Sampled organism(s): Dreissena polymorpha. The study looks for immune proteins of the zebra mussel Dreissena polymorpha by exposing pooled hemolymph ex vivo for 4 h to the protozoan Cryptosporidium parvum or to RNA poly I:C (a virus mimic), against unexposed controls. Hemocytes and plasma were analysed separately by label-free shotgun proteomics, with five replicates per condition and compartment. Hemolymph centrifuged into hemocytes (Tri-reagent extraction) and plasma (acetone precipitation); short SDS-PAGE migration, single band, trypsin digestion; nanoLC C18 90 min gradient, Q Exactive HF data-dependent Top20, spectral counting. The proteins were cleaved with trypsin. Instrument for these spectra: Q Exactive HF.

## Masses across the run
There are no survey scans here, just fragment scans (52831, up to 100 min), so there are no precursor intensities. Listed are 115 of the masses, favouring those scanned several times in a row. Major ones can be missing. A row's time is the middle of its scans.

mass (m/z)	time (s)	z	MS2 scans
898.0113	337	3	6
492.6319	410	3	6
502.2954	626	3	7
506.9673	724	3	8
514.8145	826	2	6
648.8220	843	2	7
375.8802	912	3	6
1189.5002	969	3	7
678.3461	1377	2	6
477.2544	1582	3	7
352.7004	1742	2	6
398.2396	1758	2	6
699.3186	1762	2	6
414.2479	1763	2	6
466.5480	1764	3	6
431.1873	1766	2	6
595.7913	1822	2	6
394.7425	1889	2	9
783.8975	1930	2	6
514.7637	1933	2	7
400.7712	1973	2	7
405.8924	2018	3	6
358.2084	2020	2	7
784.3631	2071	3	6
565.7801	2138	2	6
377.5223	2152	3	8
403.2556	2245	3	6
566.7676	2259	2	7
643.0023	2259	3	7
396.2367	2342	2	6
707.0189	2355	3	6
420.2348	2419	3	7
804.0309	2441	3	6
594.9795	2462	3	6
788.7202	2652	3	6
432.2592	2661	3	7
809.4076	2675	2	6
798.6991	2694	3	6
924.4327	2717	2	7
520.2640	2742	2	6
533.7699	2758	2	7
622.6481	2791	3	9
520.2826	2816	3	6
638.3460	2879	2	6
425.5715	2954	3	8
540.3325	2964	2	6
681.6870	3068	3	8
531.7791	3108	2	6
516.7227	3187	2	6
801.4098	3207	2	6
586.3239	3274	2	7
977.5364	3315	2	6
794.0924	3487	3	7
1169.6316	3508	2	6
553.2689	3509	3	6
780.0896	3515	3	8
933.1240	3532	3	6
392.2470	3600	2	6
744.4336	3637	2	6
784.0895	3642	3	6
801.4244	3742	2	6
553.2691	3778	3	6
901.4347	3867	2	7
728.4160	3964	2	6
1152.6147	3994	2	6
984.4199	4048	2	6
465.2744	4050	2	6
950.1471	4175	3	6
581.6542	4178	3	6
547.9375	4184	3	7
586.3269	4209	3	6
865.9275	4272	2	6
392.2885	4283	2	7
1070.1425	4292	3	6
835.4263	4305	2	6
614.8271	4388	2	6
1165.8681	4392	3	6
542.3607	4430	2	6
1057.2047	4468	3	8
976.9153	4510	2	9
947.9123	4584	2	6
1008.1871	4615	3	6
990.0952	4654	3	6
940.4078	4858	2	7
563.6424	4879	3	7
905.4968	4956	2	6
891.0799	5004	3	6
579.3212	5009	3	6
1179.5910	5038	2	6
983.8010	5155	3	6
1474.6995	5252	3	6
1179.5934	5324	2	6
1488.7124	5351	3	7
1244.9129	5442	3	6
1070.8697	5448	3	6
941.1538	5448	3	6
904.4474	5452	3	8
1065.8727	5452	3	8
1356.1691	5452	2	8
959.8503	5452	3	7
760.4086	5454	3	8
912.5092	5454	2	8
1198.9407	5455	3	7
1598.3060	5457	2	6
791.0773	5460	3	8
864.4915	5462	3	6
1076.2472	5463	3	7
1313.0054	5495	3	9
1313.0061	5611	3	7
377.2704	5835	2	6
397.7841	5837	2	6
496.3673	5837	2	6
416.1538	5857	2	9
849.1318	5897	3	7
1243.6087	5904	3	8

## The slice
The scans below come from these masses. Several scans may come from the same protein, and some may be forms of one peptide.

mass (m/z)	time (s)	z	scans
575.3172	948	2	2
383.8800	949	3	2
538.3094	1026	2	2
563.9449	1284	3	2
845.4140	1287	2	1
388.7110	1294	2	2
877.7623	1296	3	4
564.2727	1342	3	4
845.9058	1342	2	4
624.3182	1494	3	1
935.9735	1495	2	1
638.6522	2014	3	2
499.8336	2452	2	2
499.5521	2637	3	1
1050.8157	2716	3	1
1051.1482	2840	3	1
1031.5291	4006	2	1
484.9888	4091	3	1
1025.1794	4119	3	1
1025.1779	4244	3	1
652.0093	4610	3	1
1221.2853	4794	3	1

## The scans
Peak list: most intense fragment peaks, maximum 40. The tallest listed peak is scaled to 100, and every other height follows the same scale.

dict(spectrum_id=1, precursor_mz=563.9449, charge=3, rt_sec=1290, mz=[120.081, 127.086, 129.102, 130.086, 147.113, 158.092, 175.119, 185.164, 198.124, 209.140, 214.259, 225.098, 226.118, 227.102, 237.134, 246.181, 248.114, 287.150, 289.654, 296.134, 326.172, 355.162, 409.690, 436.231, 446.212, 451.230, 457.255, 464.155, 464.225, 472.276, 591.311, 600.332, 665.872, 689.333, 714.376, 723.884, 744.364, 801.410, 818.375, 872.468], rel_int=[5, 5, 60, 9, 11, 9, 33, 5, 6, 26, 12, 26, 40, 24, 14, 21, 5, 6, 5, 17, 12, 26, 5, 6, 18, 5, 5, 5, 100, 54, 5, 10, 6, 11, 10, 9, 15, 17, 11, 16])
Peptide call: HSAPAPQEASNGAPEVK (99%)
Source protein: Coronin (DPMN_178952, A0A9D4EDQ1)
Ions assigned:
y1-H2O	129.102
y1-NH3	130.086
y1	147.113
internal PQ-CO	198.124
b2	225.098
internal PQ	226.118
internal PE	227.102
y2	246.181
b3	296.134
internal PEV	326.172
internal PQE	355.162
b8++	409.690
a5	436.231
b5-H2O	446.212
b5	464.225
y4	472.276
y6	600.332
b7	689.333
y7	714.376
y8	801.410
b8	818.375

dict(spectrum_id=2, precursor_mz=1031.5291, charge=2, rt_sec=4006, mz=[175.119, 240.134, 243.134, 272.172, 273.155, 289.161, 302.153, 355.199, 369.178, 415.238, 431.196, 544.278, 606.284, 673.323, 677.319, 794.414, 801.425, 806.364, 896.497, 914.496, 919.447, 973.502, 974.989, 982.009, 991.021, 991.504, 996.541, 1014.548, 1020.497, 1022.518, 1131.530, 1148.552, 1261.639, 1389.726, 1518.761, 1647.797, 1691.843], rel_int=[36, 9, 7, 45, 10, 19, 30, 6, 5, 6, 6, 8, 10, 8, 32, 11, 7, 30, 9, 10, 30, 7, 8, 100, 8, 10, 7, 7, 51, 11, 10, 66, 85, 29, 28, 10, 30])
Peptide call: IGMLEEKLQTLEASTENR (99%)
Source protein: Coronin (DPMN_178952, A0A9D4EDQ1)
Ions assigned:
y1	175.119
internal LE	243.134
y2	289.161
b3	302.153
b4	415.238
internal GMLE	431.196
b5	544.278
y5	606.284
b6	673.323
y6	677.319
b7	801.425
y7	806.364
b8-H2O	896.497
b8	914.496
y8	919.447
y17++	974.989
y9	1020.497
parent-H2O++	1022.518
y10-NH3	1131.530
y10	1148.552
y11	1261.639
y12	1389.726
y13	1518.761
y14	1647.797

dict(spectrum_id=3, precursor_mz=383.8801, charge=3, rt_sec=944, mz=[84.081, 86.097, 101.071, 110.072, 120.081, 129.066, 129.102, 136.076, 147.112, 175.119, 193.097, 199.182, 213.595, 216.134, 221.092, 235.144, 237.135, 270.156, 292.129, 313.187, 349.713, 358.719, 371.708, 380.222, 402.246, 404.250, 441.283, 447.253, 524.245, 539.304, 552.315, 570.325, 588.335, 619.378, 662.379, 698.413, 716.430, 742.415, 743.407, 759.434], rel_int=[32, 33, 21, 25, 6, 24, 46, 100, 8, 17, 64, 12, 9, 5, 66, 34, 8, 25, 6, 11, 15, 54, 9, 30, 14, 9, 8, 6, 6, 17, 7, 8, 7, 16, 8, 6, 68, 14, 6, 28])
Peptide call: AGYVPSKK(+43.01)EK (30%) or AGYVPSK(+43.01)KEK (25%)
Same sequence; the site is what is uncertain.
Source protein: Coronin (DPMN_178952, A0A9D4EDQ1), if the peptide is right
Ions assigned (best match):
imm(K-NH3)	84.081
a2	101.071
b2	129.066
y1-H2O	129.102
imm(Y)	136.076
y1	147.112
b3	292.129
internal PSK	313.187
y6-NH3++	371.708
y6++	380.222
y3	447.253
y5	662.379
y6-NH3	742.415
y6	759.434

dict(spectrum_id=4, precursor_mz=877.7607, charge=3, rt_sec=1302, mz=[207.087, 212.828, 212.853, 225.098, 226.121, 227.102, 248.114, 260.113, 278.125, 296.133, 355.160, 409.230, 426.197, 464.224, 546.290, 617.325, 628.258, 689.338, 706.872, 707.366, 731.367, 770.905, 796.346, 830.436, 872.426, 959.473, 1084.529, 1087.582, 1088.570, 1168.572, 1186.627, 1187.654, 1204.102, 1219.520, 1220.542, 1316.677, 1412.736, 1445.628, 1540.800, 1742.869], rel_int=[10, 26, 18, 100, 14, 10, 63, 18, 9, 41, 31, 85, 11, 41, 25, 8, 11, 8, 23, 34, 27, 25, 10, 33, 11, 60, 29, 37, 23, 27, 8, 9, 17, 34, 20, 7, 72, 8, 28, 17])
Compared with scan 1, the neutral mass is about 941.45 Da heavier. Shared peaks include scan 1's b2, b3, b5 and b7. Moved by the same mass: scan 1's y8 to 1742.869 (y16 here).
Peptide call: HSAPAPQEASN(+0.98)GAPEVKEVNAHPHR (98%)
Source protein: Coronin (DPMN_178952, A0A9D4EDQ1)
Ions assigned:
b2-H2O	207.087
b2	225.098
internal PQ	226.121
internal PE	227.102
b3-H2O	278.125
b3	296.133
internal PQE	355.160
y3	409.230
internal APQE	426.197
b5	464.224
y4	546.290
y5	617.325
internal PQEASN(+0.98)	628.258
b7	689.338
y12++	706.872
y6	731.367
y14++	770.905
y7	830.436
y8	959.473
y20++	1084.529
y9	1087.582
y22++	1168.572
y10	1186.627
y23++	1204.102
b13	1219.520
y12	1412.736
b15	1445.628
y14	1540.800
y16	1742.869

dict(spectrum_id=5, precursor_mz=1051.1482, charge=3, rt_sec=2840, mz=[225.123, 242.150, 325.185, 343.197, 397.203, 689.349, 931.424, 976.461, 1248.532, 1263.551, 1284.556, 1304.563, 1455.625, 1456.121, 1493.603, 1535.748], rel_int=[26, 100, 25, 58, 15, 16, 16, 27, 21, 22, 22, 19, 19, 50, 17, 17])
Peptide call: LQTLEASTENRNSTIDDGN(+0.98)DSAEKVEENA (50%) or LQTLEASTEN(+0.98)RNSTIDDGNDSAEKVEENA (15%) or LQTLEASTENRN(+0.98)STIDDGNDSAEKVEENA (15%) or LQTLEASTENRNSTIDDGNDSAEKVEENA with an M+1 precursor (5%)
Source protein: Coronin (DPMN_178952, A0A9D4EDQ1)
Ions assigned (best match):
b2-NH3	225.123
b2	242.150
b3-H2O	325.185
b3	343.197
y6	689.349
y9	976.461
y23++	1248.532
y12	1263.551
y27++	1455.625
y27++ M+1	1456.121
y14	1493.603

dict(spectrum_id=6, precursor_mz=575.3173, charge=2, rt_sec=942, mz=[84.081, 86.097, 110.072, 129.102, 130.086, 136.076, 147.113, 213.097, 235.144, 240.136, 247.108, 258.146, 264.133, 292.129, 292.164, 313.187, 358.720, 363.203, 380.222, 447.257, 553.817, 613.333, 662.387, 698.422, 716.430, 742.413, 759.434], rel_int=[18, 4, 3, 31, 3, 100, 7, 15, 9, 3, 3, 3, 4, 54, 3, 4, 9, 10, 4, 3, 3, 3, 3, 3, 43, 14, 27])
Peptide call: AGYVPSKK(+43.01)EK (80%) or AGYVPSK(+43.01)KEK (5%)
Same sequence; the site is what is uncertain.
Source protein: Coronin (DPMN_178952, A0A9D4EDQ1)
Ions assigned (best match):
imm(K-NH3)	84.081
y1-H2O	129.102
y1-NH3	130.086
imm(Y)	136.076
y1	147.113
y2-H2O	258.146
a3	264.133
b3	292.129
internal PSK	313.187
y6++	380.222
y3	447.257
internal PSKK(+43.01)E	613.333
y5	662.387
y6-NH3	742.413
y6	759.434

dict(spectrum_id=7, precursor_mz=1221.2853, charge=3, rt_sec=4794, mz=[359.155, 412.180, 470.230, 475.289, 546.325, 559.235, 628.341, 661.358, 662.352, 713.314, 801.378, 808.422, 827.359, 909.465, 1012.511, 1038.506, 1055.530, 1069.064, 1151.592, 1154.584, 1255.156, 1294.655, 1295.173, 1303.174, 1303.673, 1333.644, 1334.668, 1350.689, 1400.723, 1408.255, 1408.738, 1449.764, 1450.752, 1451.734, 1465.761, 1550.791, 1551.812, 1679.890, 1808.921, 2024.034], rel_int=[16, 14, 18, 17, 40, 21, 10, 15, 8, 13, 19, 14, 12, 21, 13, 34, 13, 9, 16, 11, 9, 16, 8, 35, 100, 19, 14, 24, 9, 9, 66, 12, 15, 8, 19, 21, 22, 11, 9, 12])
Peptide call: DEAVFRRPTSLTQNIPKPIASGSNARTESAEYR (35%)
Ions assigned:
b14++	808.422
b9-NH3	1055.530
y28++	1550.791
b16-NH3	1808.921

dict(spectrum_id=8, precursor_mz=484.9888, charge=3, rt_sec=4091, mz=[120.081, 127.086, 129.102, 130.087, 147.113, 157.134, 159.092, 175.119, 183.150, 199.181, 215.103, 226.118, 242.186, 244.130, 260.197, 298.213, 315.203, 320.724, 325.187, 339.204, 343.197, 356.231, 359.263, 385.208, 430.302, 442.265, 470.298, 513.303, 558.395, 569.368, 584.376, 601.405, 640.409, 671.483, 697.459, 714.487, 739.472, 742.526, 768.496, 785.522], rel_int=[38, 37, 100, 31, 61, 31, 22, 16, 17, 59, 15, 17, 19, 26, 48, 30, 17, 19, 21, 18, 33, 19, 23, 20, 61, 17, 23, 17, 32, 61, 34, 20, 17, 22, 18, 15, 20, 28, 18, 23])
Peptide call: LIKDVVALK(+43.01)AVIK (90%)
Source protein: Coronin (DPMN_178952, A0A9D4EDQ1)
Ions assigned:
y1-H2O	129.102
y1-NH3	130.087
y1	147.113
a2	199.181
internal DV	215.103
y2-H2O	242.186
internal KD	244.130
y2	260.197
internal KDV	343.197
internal ALK(+43.01)	356.231
y3	359.263
internal DVVA	385.208
y4	430.302
internal KDVV	442.265
b4	470.298
b5	569.368
y5-NH3	584.376
y5	601.405
y6-NH3	697.459
y6	714.487
b7	739.472
y7-NH3	768.496
y7	785.522

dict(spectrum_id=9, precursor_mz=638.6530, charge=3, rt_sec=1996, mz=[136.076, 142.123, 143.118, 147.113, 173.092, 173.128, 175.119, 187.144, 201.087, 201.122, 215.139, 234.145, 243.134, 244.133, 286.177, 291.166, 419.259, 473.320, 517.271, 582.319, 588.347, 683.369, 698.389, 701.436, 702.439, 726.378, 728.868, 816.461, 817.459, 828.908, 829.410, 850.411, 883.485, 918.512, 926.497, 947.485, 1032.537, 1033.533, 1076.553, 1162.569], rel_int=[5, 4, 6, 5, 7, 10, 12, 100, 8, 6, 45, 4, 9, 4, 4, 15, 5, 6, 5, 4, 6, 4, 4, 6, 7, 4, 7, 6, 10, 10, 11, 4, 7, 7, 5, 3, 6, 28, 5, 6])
Peptide call: TLAEGSADDK(+43.01)SLTYKGSK (60%)
Source protein: Peptidyl-prolyl cis-trans isomerase (DPMN_109591, A0A9D4QN57), if the peptide is right
Ions assigned:
imm(Y)	136.076
y1	147.113
internal AE-CO	173.092
internal SL-CO	173.128
a2	187.144
internal AE	201.087
internal SL	201.122
b2	215.139
y2	234.145
b3	286.177
y3	291.166
y4	419.259
y5	582.319
y6	683.369
y16++	850.411
y8	883.485

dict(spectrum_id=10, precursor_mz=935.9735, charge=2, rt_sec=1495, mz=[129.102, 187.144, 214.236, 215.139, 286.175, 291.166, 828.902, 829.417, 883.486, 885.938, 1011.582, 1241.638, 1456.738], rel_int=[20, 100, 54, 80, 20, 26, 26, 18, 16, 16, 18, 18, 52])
Peptide call: TLAEGSADDKSLTYKGSK (90%)
Source protein: Peptidyl-prolyl cis-trans isomerase (DPMN_109591, A0A9D4QN57)
Ions assigned:
y1-H2O	129.102
a2	187.144
b2	215.139
b3	286.175
y3	291.166
y16++	828.902
y8	883.486
y9	1011.582
y11	1241.638
y14	1456.738

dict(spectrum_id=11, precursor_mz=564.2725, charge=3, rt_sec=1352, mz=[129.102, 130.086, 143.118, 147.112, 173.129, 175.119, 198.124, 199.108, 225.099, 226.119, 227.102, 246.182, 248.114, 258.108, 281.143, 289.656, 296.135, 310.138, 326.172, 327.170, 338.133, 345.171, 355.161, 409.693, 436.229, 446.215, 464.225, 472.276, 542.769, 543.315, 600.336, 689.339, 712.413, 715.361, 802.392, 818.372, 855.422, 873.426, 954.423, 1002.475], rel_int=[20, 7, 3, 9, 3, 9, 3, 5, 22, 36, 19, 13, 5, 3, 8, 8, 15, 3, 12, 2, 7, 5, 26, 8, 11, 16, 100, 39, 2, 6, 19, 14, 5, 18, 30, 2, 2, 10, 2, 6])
Against scan 1, this peptide measures about 0.98 Da heavier. Recurring here: that scan's b5, b7, b8, b8++, y1, y2, y4 and y6. Shifted by that mass: that scan's y7 to 715.361, y8 to 802.392.
Peptide call: HSAPAPQEASN(+0.98)GAPEVK (99%)
Source protein: Coronin (DPMN_178952, A0A9D4EDQ1)
Ions assigned:
y1-H2O	129.102
y1-NH3	130.086
y1	147.112
internal PQ-CO	198.124
internal PE-CO	199.108
b2	225.099
internal PQ	226.119
internal PE	227.102
y2	246.182
internal QE	258.108
b6++	281.143
b3	296.135
internal PEV	326.172
b7++	345.171
internal PQE	355.161
b8++	409.693
a5	436.229
b5-H2O	446.215
b5	464.225
y4	472.276
y5	543.315
y6	600.336
b7	689.339
y7	715.361
y8	802.392
b8	818.372
y9-H2O	855.422
y9	873.426
y10	1002.475

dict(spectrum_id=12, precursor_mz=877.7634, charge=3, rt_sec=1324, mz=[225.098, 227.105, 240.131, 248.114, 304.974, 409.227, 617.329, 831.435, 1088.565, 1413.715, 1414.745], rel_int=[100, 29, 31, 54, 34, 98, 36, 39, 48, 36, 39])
The same precursor as scan 4 and at about the same time. A modification may sit on another residue here, which would move the fragments between the two sites. Recurring here: that scan's b2, y3 and y5.
Peptide call: HSAPAPQEASNGAPEVKEVN(+0.98)AHPHR (85%)
Source protein: Coronin (DPMN_178952, A0A9D4EDQ1)
Ions assigned:
b2	225.098
internal PE	227.105
y3	409.227
y5	617.329
y7	831.435
y9	1088.565
y12	1413.715

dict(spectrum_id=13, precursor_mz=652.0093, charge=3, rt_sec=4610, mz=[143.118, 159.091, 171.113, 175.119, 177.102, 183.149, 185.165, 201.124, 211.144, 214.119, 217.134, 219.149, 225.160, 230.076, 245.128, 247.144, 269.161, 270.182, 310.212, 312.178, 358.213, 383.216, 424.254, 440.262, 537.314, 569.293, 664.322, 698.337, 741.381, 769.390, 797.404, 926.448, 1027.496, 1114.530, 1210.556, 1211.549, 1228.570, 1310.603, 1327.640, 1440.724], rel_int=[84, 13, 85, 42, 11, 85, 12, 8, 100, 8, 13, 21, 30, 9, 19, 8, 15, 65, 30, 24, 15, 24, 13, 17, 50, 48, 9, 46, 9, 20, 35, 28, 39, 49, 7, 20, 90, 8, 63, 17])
Peptide call: GLVFPLVNSTEVEWAHR (99%)
Source protein: Cytochrome c oxidase subunit 1 (COX1, A0A1P8NLX2)
Ions assigned:
a2	143.118
imm(W)	159.091
b2	171.113
y1	175.119
internal PL-CO	183.149
internal PL	211.144
internal VN	214.119
internal FP-CO	217.134
internal VF-CO	219.149
internal FP	245.128
internal VF	247.144
b3	270.182
internal PLV	310.212
y2	312.178
internal FPL	358.213
y3	383.216
internal PLVN	424.254
y4	569.293
y11++	664.322
y5	698.337
y13++	769.390
y6	797.404
y7	926.448
y8	1027.496
y9	1114.530
y10-H2O	1210.556
y10-NH3	1211.549
y10	1228.570
y11-NH3	1310.603
y11	1327.640
y12	1440.724

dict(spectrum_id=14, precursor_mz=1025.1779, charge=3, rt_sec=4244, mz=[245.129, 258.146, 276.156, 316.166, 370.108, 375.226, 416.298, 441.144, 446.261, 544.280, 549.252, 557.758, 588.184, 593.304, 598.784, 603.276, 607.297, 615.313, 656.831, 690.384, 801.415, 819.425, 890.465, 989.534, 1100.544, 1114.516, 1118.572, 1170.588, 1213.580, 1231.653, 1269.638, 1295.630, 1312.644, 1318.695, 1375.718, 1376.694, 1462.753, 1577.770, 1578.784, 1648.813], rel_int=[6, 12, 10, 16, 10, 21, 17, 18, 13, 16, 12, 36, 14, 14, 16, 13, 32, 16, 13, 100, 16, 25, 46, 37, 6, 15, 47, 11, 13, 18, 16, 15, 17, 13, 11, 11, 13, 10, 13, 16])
Peptide call: TGSNDKPQK(+43.01)DVVIADSGSLEVAEPFAVEK (90%)
Source protein: Peptidyl-prolyl cis-trans isomerase (DPMN_109591, A0A9D4QN57)
Ions assigned:
internal PF	245.129
y2-H2O	258.146
y2	276.156
internal PFA	316.166
y3	375.226
y4	446.261
internal PFAVE	544.280
b10-NH3++	549.252
b10++	557.758
b11-NH3++	598.784
b6	603.276
b11++	607.297
b12++	656.831
y6	690.384
y7-H2O	801.415
y7	819.425
y8	890.465
y9	989.534
b10	1114.516
y10	1118.572
b11	1213.580
y11	1231.653
b12-NH3	1295.630
b12	1312.644
y12	1318.695
y13	1375.718
y14	1462.753
y15	1577.770
y15 M+1	1578.784
y16	1648.813

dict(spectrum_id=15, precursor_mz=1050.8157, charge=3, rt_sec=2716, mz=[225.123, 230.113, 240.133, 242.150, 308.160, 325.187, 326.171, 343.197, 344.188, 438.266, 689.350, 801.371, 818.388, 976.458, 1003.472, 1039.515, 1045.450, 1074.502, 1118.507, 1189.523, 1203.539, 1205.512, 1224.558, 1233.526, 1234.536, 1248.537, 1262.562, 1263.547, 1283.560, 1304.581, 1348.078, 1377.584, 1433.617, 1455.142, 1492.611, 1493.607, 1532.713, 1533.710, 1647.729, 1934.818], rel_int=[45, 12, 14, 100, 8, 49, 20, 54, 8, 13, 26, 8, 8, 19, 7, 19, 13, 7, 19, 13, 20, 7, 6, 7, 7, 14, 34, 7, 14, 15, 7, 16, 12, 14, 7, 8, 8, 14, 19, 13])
Peptide call: LQTLEASTENRNSTIDDGNDSAEKVEENA (90%)
Source protein: Coronin (DPMN_178952, A0A9D4EDQ1)
Ions assigned:
b2-NH3	225.123
internal QT	230.113
b2	242.150
b3-H2O	325.187
b3-NH3	326.171
b3	343.197
b4-H2O	438.266
y6	689.350
y7-NH3	801.371
y7	818.388
y9	976.458
y11	1205.512
y12	1262.562
y24++	1283.560
y25++	1348.078
y13	1377.584
y27++	1455.142
y14	1492.611
y14 M+1	1493.607

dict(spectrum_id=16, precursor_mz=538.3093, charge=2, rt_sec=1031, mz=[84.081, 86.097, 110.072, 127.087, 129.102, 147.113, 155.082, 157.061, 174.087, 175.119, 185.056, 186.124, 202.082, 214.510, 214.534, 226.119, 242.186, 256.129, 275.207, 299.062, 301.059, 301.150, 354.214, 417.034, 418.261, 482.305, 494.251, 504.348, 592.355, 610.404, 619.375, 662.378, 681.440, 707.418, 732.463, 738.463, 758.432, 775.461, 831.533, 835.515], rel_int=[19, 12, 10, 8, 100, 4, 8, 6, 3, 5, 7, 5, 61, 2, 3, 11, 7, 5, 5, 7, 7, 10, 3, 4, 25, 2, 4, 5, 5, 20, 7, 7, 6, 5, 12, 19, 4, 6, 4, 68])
Peptide call: SNVLDTK(+43.01)KK (30%)
Source protein: Coronin (DPMN_178952, A0A9D4EDQ1), if the peptide is right
Ions assigned:
imm(K-NH3)	84.081
imm(L/I)	86.097
y1-H2O	129.102
y1	147.113
a2	174.087
b2-NH3	185.056
b2	202.082
y2	275.207
b3	301.150
y5	662.378
y6-NH3	758.432
y6	775.461

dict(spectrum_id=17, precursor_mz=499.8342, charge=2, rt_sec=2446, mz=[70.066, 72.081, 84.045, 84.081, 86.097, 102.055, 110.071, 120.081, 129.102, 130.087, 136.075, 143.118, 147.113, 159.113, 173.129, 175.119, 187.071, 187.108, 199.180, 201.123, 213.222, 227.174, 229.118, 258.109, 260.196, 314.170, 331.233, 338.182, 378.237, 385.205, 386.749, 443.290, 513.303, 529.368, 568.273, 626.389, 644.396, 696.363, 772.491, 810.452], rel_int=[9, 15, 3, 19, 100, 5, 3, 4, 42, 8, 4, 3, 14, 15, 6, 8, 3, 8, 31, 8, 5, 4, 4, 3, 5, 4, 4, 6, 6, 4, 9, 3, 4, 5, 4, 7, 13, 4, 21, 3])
Compared with scan 8, this peptide measures about 454.29 Da lighter. Shared peaks include that scan's y1 and y2. Shifted by that mass: scan 8's y7 to 331.233 (y3 here).
Peptide call: LIKDVVALK (99%)
Source protein: Coronin (DPMN_178952, A0A9D4EDQ1)
Ions assigned:
imm(V)	72.081
imm(K-NH3)	84.081
imm(L/I)	86.097
y1-H2O	129.102
y1-NH3	130.087
y1	147.113
a2	199.180
b2	227.174
y2	260.196
internal DVV	314.170
y3	331.233
y7-NH3++	378.237
internal DVVA	385.205
y7++	386.749
y8++	443.290
y5	529.368
y6-H2O	626.389
y6	644.396
y7	772.491

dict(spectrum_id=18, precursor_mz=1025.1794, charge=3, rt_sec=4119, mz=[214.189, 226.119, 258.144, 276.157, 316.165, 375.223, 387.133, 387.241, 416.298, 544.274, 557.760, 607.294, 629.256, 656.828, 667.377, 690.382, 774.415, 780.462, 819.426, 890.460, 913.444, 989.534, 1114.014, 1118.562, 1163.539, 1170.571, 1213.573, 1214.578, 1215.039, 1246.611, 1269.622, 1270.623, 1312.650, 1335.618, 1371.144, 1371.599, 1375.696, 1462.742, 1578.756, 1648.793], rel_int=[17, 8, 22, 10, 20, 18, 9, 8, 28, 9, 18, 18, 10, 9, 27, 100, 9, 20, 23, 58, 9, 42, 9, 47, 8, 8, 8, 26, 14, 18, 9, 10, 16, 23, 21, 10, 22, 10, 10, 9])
Peptide call: TGSNDK(+43.01)PQKDVVIADSGSLEVAEPFAVEK (20%) or TGSNDKPQK(+43.01)DVVIADSGSLEVAEPFAVEK (20%)
Same sequence; the site is what is uncertain.
Source protein: Peptidyl-prolyl cis-trans isomerase (DPMN_109591, A0A9D4QN57), if the peptide is right
Ions assigned (best match):
internal PQ	226.119
y2-H2O	258.144
y2	276.157
internal PFA	316.165
y3	375.223
internal PFAVE	544.274
b10++	557.760
b11++	607.294
b6-NH3	629.256
b12++	656.828
internal PQKDVV	667.377
y6	690.382
y7	819.426
y8	890.460
y9	989.534
y10	1118.562
b11	1213.573
b12	1312.650
y13	1375.696
y14	1462.742
y16	1648.793

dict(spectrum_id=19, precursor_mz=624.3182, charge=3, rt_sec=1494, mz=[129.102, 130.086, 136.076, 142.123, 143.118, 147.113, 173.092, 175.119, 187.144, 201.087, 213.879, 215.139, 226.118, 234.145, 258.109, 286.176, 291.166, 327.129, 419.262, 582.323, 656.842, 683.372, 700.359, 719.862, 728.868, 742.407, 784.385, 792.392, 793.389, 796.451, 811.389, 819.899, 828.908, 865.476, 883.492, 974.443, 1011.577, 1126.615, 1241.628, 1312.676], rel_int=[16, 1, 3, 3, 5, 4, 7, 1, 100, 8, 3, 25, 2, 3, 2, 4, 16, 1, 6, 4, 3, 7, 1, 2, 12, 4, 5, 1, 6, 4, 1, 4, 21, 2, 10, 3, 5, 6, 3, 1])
Same neutral mass as scan 10, in a different charge state and at about the same time. The peaks in common include that scan's b2, b3, y3, y8, y9, y11 and y16++.
Peptide call: TLAEGSADDKSLTYKGSK (99%)
Source protein: Peptidyl-prolyl cis-trans isomerase (DPMN_109591, A0A9D4QN57)
Ions assigned:
y1-H2O	129.102
y1-NH3	130.086
imm(Y)	136.076
y1	147.113
internal AE-CO	173.092
a2	187.144
internal AE	201.087
b2	215.139
y2	234.145
internal AEG	258.109
b3	286.176
y3	291.166
y4	419.262
y5	582.323
y12++	656.842
y6	683.372
y13++	700.359
y14-H2O++	719.862
y14++	728.868
y15-H2O++	784.385
y15++	793.389
y7	796.451
y16-H2O++	819.899
y16++	828.908
y8-H2O	865.476
y8	883.492
y9	1011.577
y10	1126.615
y11	1241.628
y12	1312.676

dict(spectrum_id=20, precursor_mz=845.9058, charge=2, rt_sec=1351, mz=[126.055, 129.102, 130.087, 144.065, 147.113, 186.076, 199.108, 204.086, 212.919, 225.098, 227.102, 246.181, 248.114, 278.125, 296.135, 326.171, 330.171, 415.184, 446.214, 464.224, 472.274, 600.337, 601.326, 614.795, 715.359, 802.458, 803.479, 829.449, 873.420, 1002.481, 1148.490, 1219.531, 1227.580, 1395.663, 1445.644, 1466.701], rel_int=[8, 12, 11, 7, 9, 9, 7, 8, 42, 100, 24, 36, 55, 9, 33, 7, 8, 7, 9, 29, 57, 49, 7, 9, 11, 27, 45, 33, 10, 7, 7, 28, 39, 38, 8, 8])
Same neutral mass as scan 11, in a different charge state and at about the same time. The peaks in common include scan 11's b5, y1, y2, y4, y6, y7, y9 and y10.
Peptide call: HSAPAPQEASN(+0.98)GAPEVK (98%)
Source protein: Coronin (DPMN_178952, A0A9D4EDQ1)
Ions assigned:
y1-H2O	129.102
y1-NH3	130.087
y1	147.113
internal PE-CO	199.108
b2	225.098
internal PE	227.102
y2	246.181
b3-H2O	278.125
b3	296.135
internal PEV	326.171
b5-H2O	446.214
b5	464.224
y4	472.274
y6	600.337
y7	715.359
y9	873.420
y10	1002.481
b12	1148.490
b13	1219.531
y12	1227.580
y14	1395.663
b15	1445.644
y15	1466.701

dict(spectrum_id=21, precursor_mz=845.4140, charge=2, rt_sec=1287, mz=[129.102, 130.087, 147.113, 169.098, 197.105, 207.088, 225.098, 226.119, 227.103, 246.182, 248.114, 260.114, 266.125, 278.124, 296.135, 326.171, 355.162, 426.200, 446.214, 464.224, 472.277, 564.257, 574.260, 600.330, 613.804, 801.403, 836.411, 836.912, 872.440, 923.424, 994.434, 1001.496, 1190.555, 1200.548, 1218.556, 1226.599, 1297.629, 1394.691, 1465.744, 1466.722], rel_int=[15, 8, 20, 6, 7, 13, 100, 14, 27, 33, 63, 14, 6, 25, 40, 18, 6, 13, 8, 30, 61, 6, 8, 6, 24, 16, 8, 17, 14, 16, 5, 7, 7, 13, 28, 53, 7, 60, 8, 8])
The same neutral mass as scan 1, in a different charge state and at about the same time. The peaks in common include scan 1's b2, b3, b5, y1, y2, y4, y6 and y8.
Peptide call: HSAPAPQEASNGAPEVK (99%)
Source protein: Coronin (DPMN_178952, A0A9D4EDQ1)
Ions assigned:
y1-H2O	129.102
y1-NH3	130.087
y1	147.113
internal AP	169.098
a2	197.105
b2-H2O	207.088
b2	225.098
internal PQ	226.119
internal PE	227.103
y2	246.182
b3-H2O	278.124
b3	296.135
internal PEV	326.171
internal PQE	355.162
internal APQE	426.200
b5-H2O	446.214
b5	464.224
y4	472.277
b12++	574.260
y6	600.330
y12++	613.804
y8	801.403
parent-H2O++	836.411
parent-NH3++	836.912
y9	872.440
y10	1001.496
a13	1190.555
b13-H2O	1200.548
b13	1218.556
y12	1226.599
y13	1297.629
y14	1394.691
y15	1465.744

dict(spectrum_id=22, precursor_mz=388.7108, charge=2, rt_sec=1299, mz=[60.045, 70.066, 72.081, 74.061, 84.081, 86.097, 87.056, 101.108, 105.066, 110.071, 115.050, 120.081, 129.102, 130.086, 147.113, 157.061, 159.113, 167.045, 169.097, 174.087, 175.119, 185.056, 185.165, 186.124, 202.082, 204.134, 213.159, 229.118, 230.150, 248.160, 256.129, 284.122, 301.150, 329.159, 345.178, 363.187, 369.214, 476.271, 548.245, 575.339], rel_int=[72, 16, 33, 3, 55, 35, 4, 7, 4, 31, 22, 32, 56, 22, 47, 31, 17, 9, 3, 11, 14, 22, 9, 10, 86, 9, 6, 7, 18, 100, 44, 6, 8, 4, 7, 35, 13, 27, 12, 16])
Peptide call: SNVLDTK (99%)
Source protein: Coronin (DPMN_178952, A0A9D4EDQ1)
Ions assigned:
a1	60.045
imm(V)	72.081
imm(T)	74.061
imm(K-NH3)	84.081
imm(L/I)	86.097
imm(N)	87.056
imm(K)	101.108
y1-H2O	129.102
y1-NH3	130.086
y1	147.113
a2	174.087
b2-NH3	185.056
internal VL-CO	185.165
b2	202.082
internal VL	213.159
internal LD	229.118
y2-H2O	230.150
y2	248.160
b3-NH3	284.122
b3	301.150
y3-H2O	345.178
y3	363.187
y4	476.271
y5	575.339

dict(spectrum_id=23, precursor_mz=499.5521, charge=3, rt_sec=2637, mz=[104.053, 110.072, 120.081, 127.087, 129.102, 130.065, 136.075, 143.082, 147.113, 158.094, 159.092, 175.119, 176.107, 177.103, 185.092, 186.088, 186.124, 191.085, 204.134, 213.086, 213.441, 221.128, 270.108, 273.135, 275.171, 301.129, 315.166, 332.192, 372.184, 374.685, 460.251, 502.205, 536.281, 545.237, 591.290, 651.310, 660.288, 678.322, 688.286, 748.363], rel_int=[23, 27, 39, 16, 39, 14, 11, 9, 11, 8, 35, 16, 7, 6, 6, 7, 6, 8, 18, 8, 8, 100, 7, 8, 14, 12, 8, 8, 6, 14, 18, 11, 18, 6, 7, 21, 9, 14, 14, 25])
Peptide call: HYGSGWMSMANAGK (99%)
Source protein: Peptidyl-prolyl cis-trans isomerase (DPMN_109591, A0A9D4QN57)
Ions assigned:
imm(M)	104.053
imm(H)	110.072
y1-H2O	129.102
imm(Y)	136.075
y1	147.113
imm(W)	159.092
y2-H2O	186.124
y2	204.134
a2	273.135
y3	275.171
b2	301.129
y4-NH3	372.184
y5	460.251
b5	502.205
y6	591.290
a6	660.288
y7	678.322
b6	688.286

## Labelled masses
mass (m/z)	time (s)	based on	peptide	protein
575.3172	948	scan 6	AGYVPSKK(+43.01)EK (site uncertain)	Coronin (A0A9D4EDQ1)
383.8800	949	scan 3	AGYVPSKK(+43.01)EK (only a guess)	Coronin (A0A9D4EDQ1), if the peptide is right
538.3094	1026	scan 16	SNVLDTK(+43.01)KK (only a guess)	Coronin (A0A9D4EDQ1), if the peptide is right
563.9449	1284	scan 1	HSAPAPQEASNGAPEVK	Coronin (A0A9D4EDQ1)
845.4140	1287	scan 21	HSAPAPQEASNGAPEVK	Coronin (A0A9D4EDQ1)
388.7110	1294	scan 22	SNVLDTK	Coronin (A0A9D4EDQ1)
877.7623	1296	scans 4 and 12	HSAPAPQEASN(+0.98)GAPEVKEVNAHPHR	Coronin (A0A9D4EDQ1)
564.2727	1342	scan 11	HSAPAPQEASN(+0.98)GAPEVK	Coronin (A0A9D4EDQ1)
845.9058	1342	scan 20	HSAPAPQEASN(+0.98)GAPEVK	Coronin (A0A9D4EDQ1)
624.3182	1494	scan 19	TLAEGSADDKSLTYKGSK	Peptidyl-prolyl cis-trans isomerase (A0A9D4QN57)
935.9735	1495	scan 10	TLAEGSADDKSLTYKGSK	Peptidyl-prolyl cis-trans isomerase (A0A9D4QN57)
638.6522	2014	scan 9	TLAEGSADDK(+43.01)SLTYKGSK (uncertain)	Peptidyl-prolyl cis-trans isomerase (A0A9D4QN57), if the peptide is right
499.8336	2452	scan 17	LIKDVVALK	Coronin (A0A9D4EDQ1)
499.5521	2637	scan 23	HYGSGWMSMANAGK	Peptidyl-prolyl cis-trans isomerase (A0A9D4QN57)
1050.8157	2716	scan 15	LQTLEASTENRNSTIDDGNDSAEKVEENA	Coronin (A0A9D4EDQ1)
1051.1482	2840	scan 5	LQTLEASTENRNSTIDDGN(+0.98)DSAEKVEENA (modification uncertain)	Coronin (A0A9D4EDQ1)
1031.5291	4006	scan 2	IGMLEEKLQTLEASTENR	Coronin (A0A9D4EDQ1)
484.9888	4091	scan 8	LIKDVVALK(+43.01)AVIK	Coronin (A0A9D4EDQ1)
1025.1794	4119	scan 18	TGSNDK(+43.01)PQKDVVIADSGSLEVAEPFAVEK (only a guess)	Peptidyl-prolyl cis-trans isomerase (A0A9D4QN57), if the peptide is right
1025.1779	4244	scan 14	TGSNDKPQK(+43.01)DVVIADSGSLEVAEPFAVEK	Peptidyl-prolyl cis-trans isomerase (A0A9D4QN57)
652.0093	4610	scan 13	GLVFPLVNSTEVEWAHR	COX1
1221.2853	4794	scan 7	DEAVFRRPTSLTQNIPKPIASGSNARTESAEYR (only a guess)	-

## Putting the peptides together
- Scans 1, 2, 4, 5, 6, 8, 11, 12, 15, 17, 20, 21 and 22: 8 peptides of Coronin (DPMN_178952, A0A9D4EDQ1). These scans cover residues 393-402, 409-415, 426-450, 508-520 and 526-561 of its 561 residues. Scans 3 and 16 may belong here too.
- Scans 10, 14, 19 and 23: 3 peptides of Peptidyl-prolyl cis-trans isomerase (DPMN_109591, A0A9D4QN57). These scans cover residues 65-82, 122-135 and 177-205 of its 210 residues. Scans 9 and 18 may belong here too.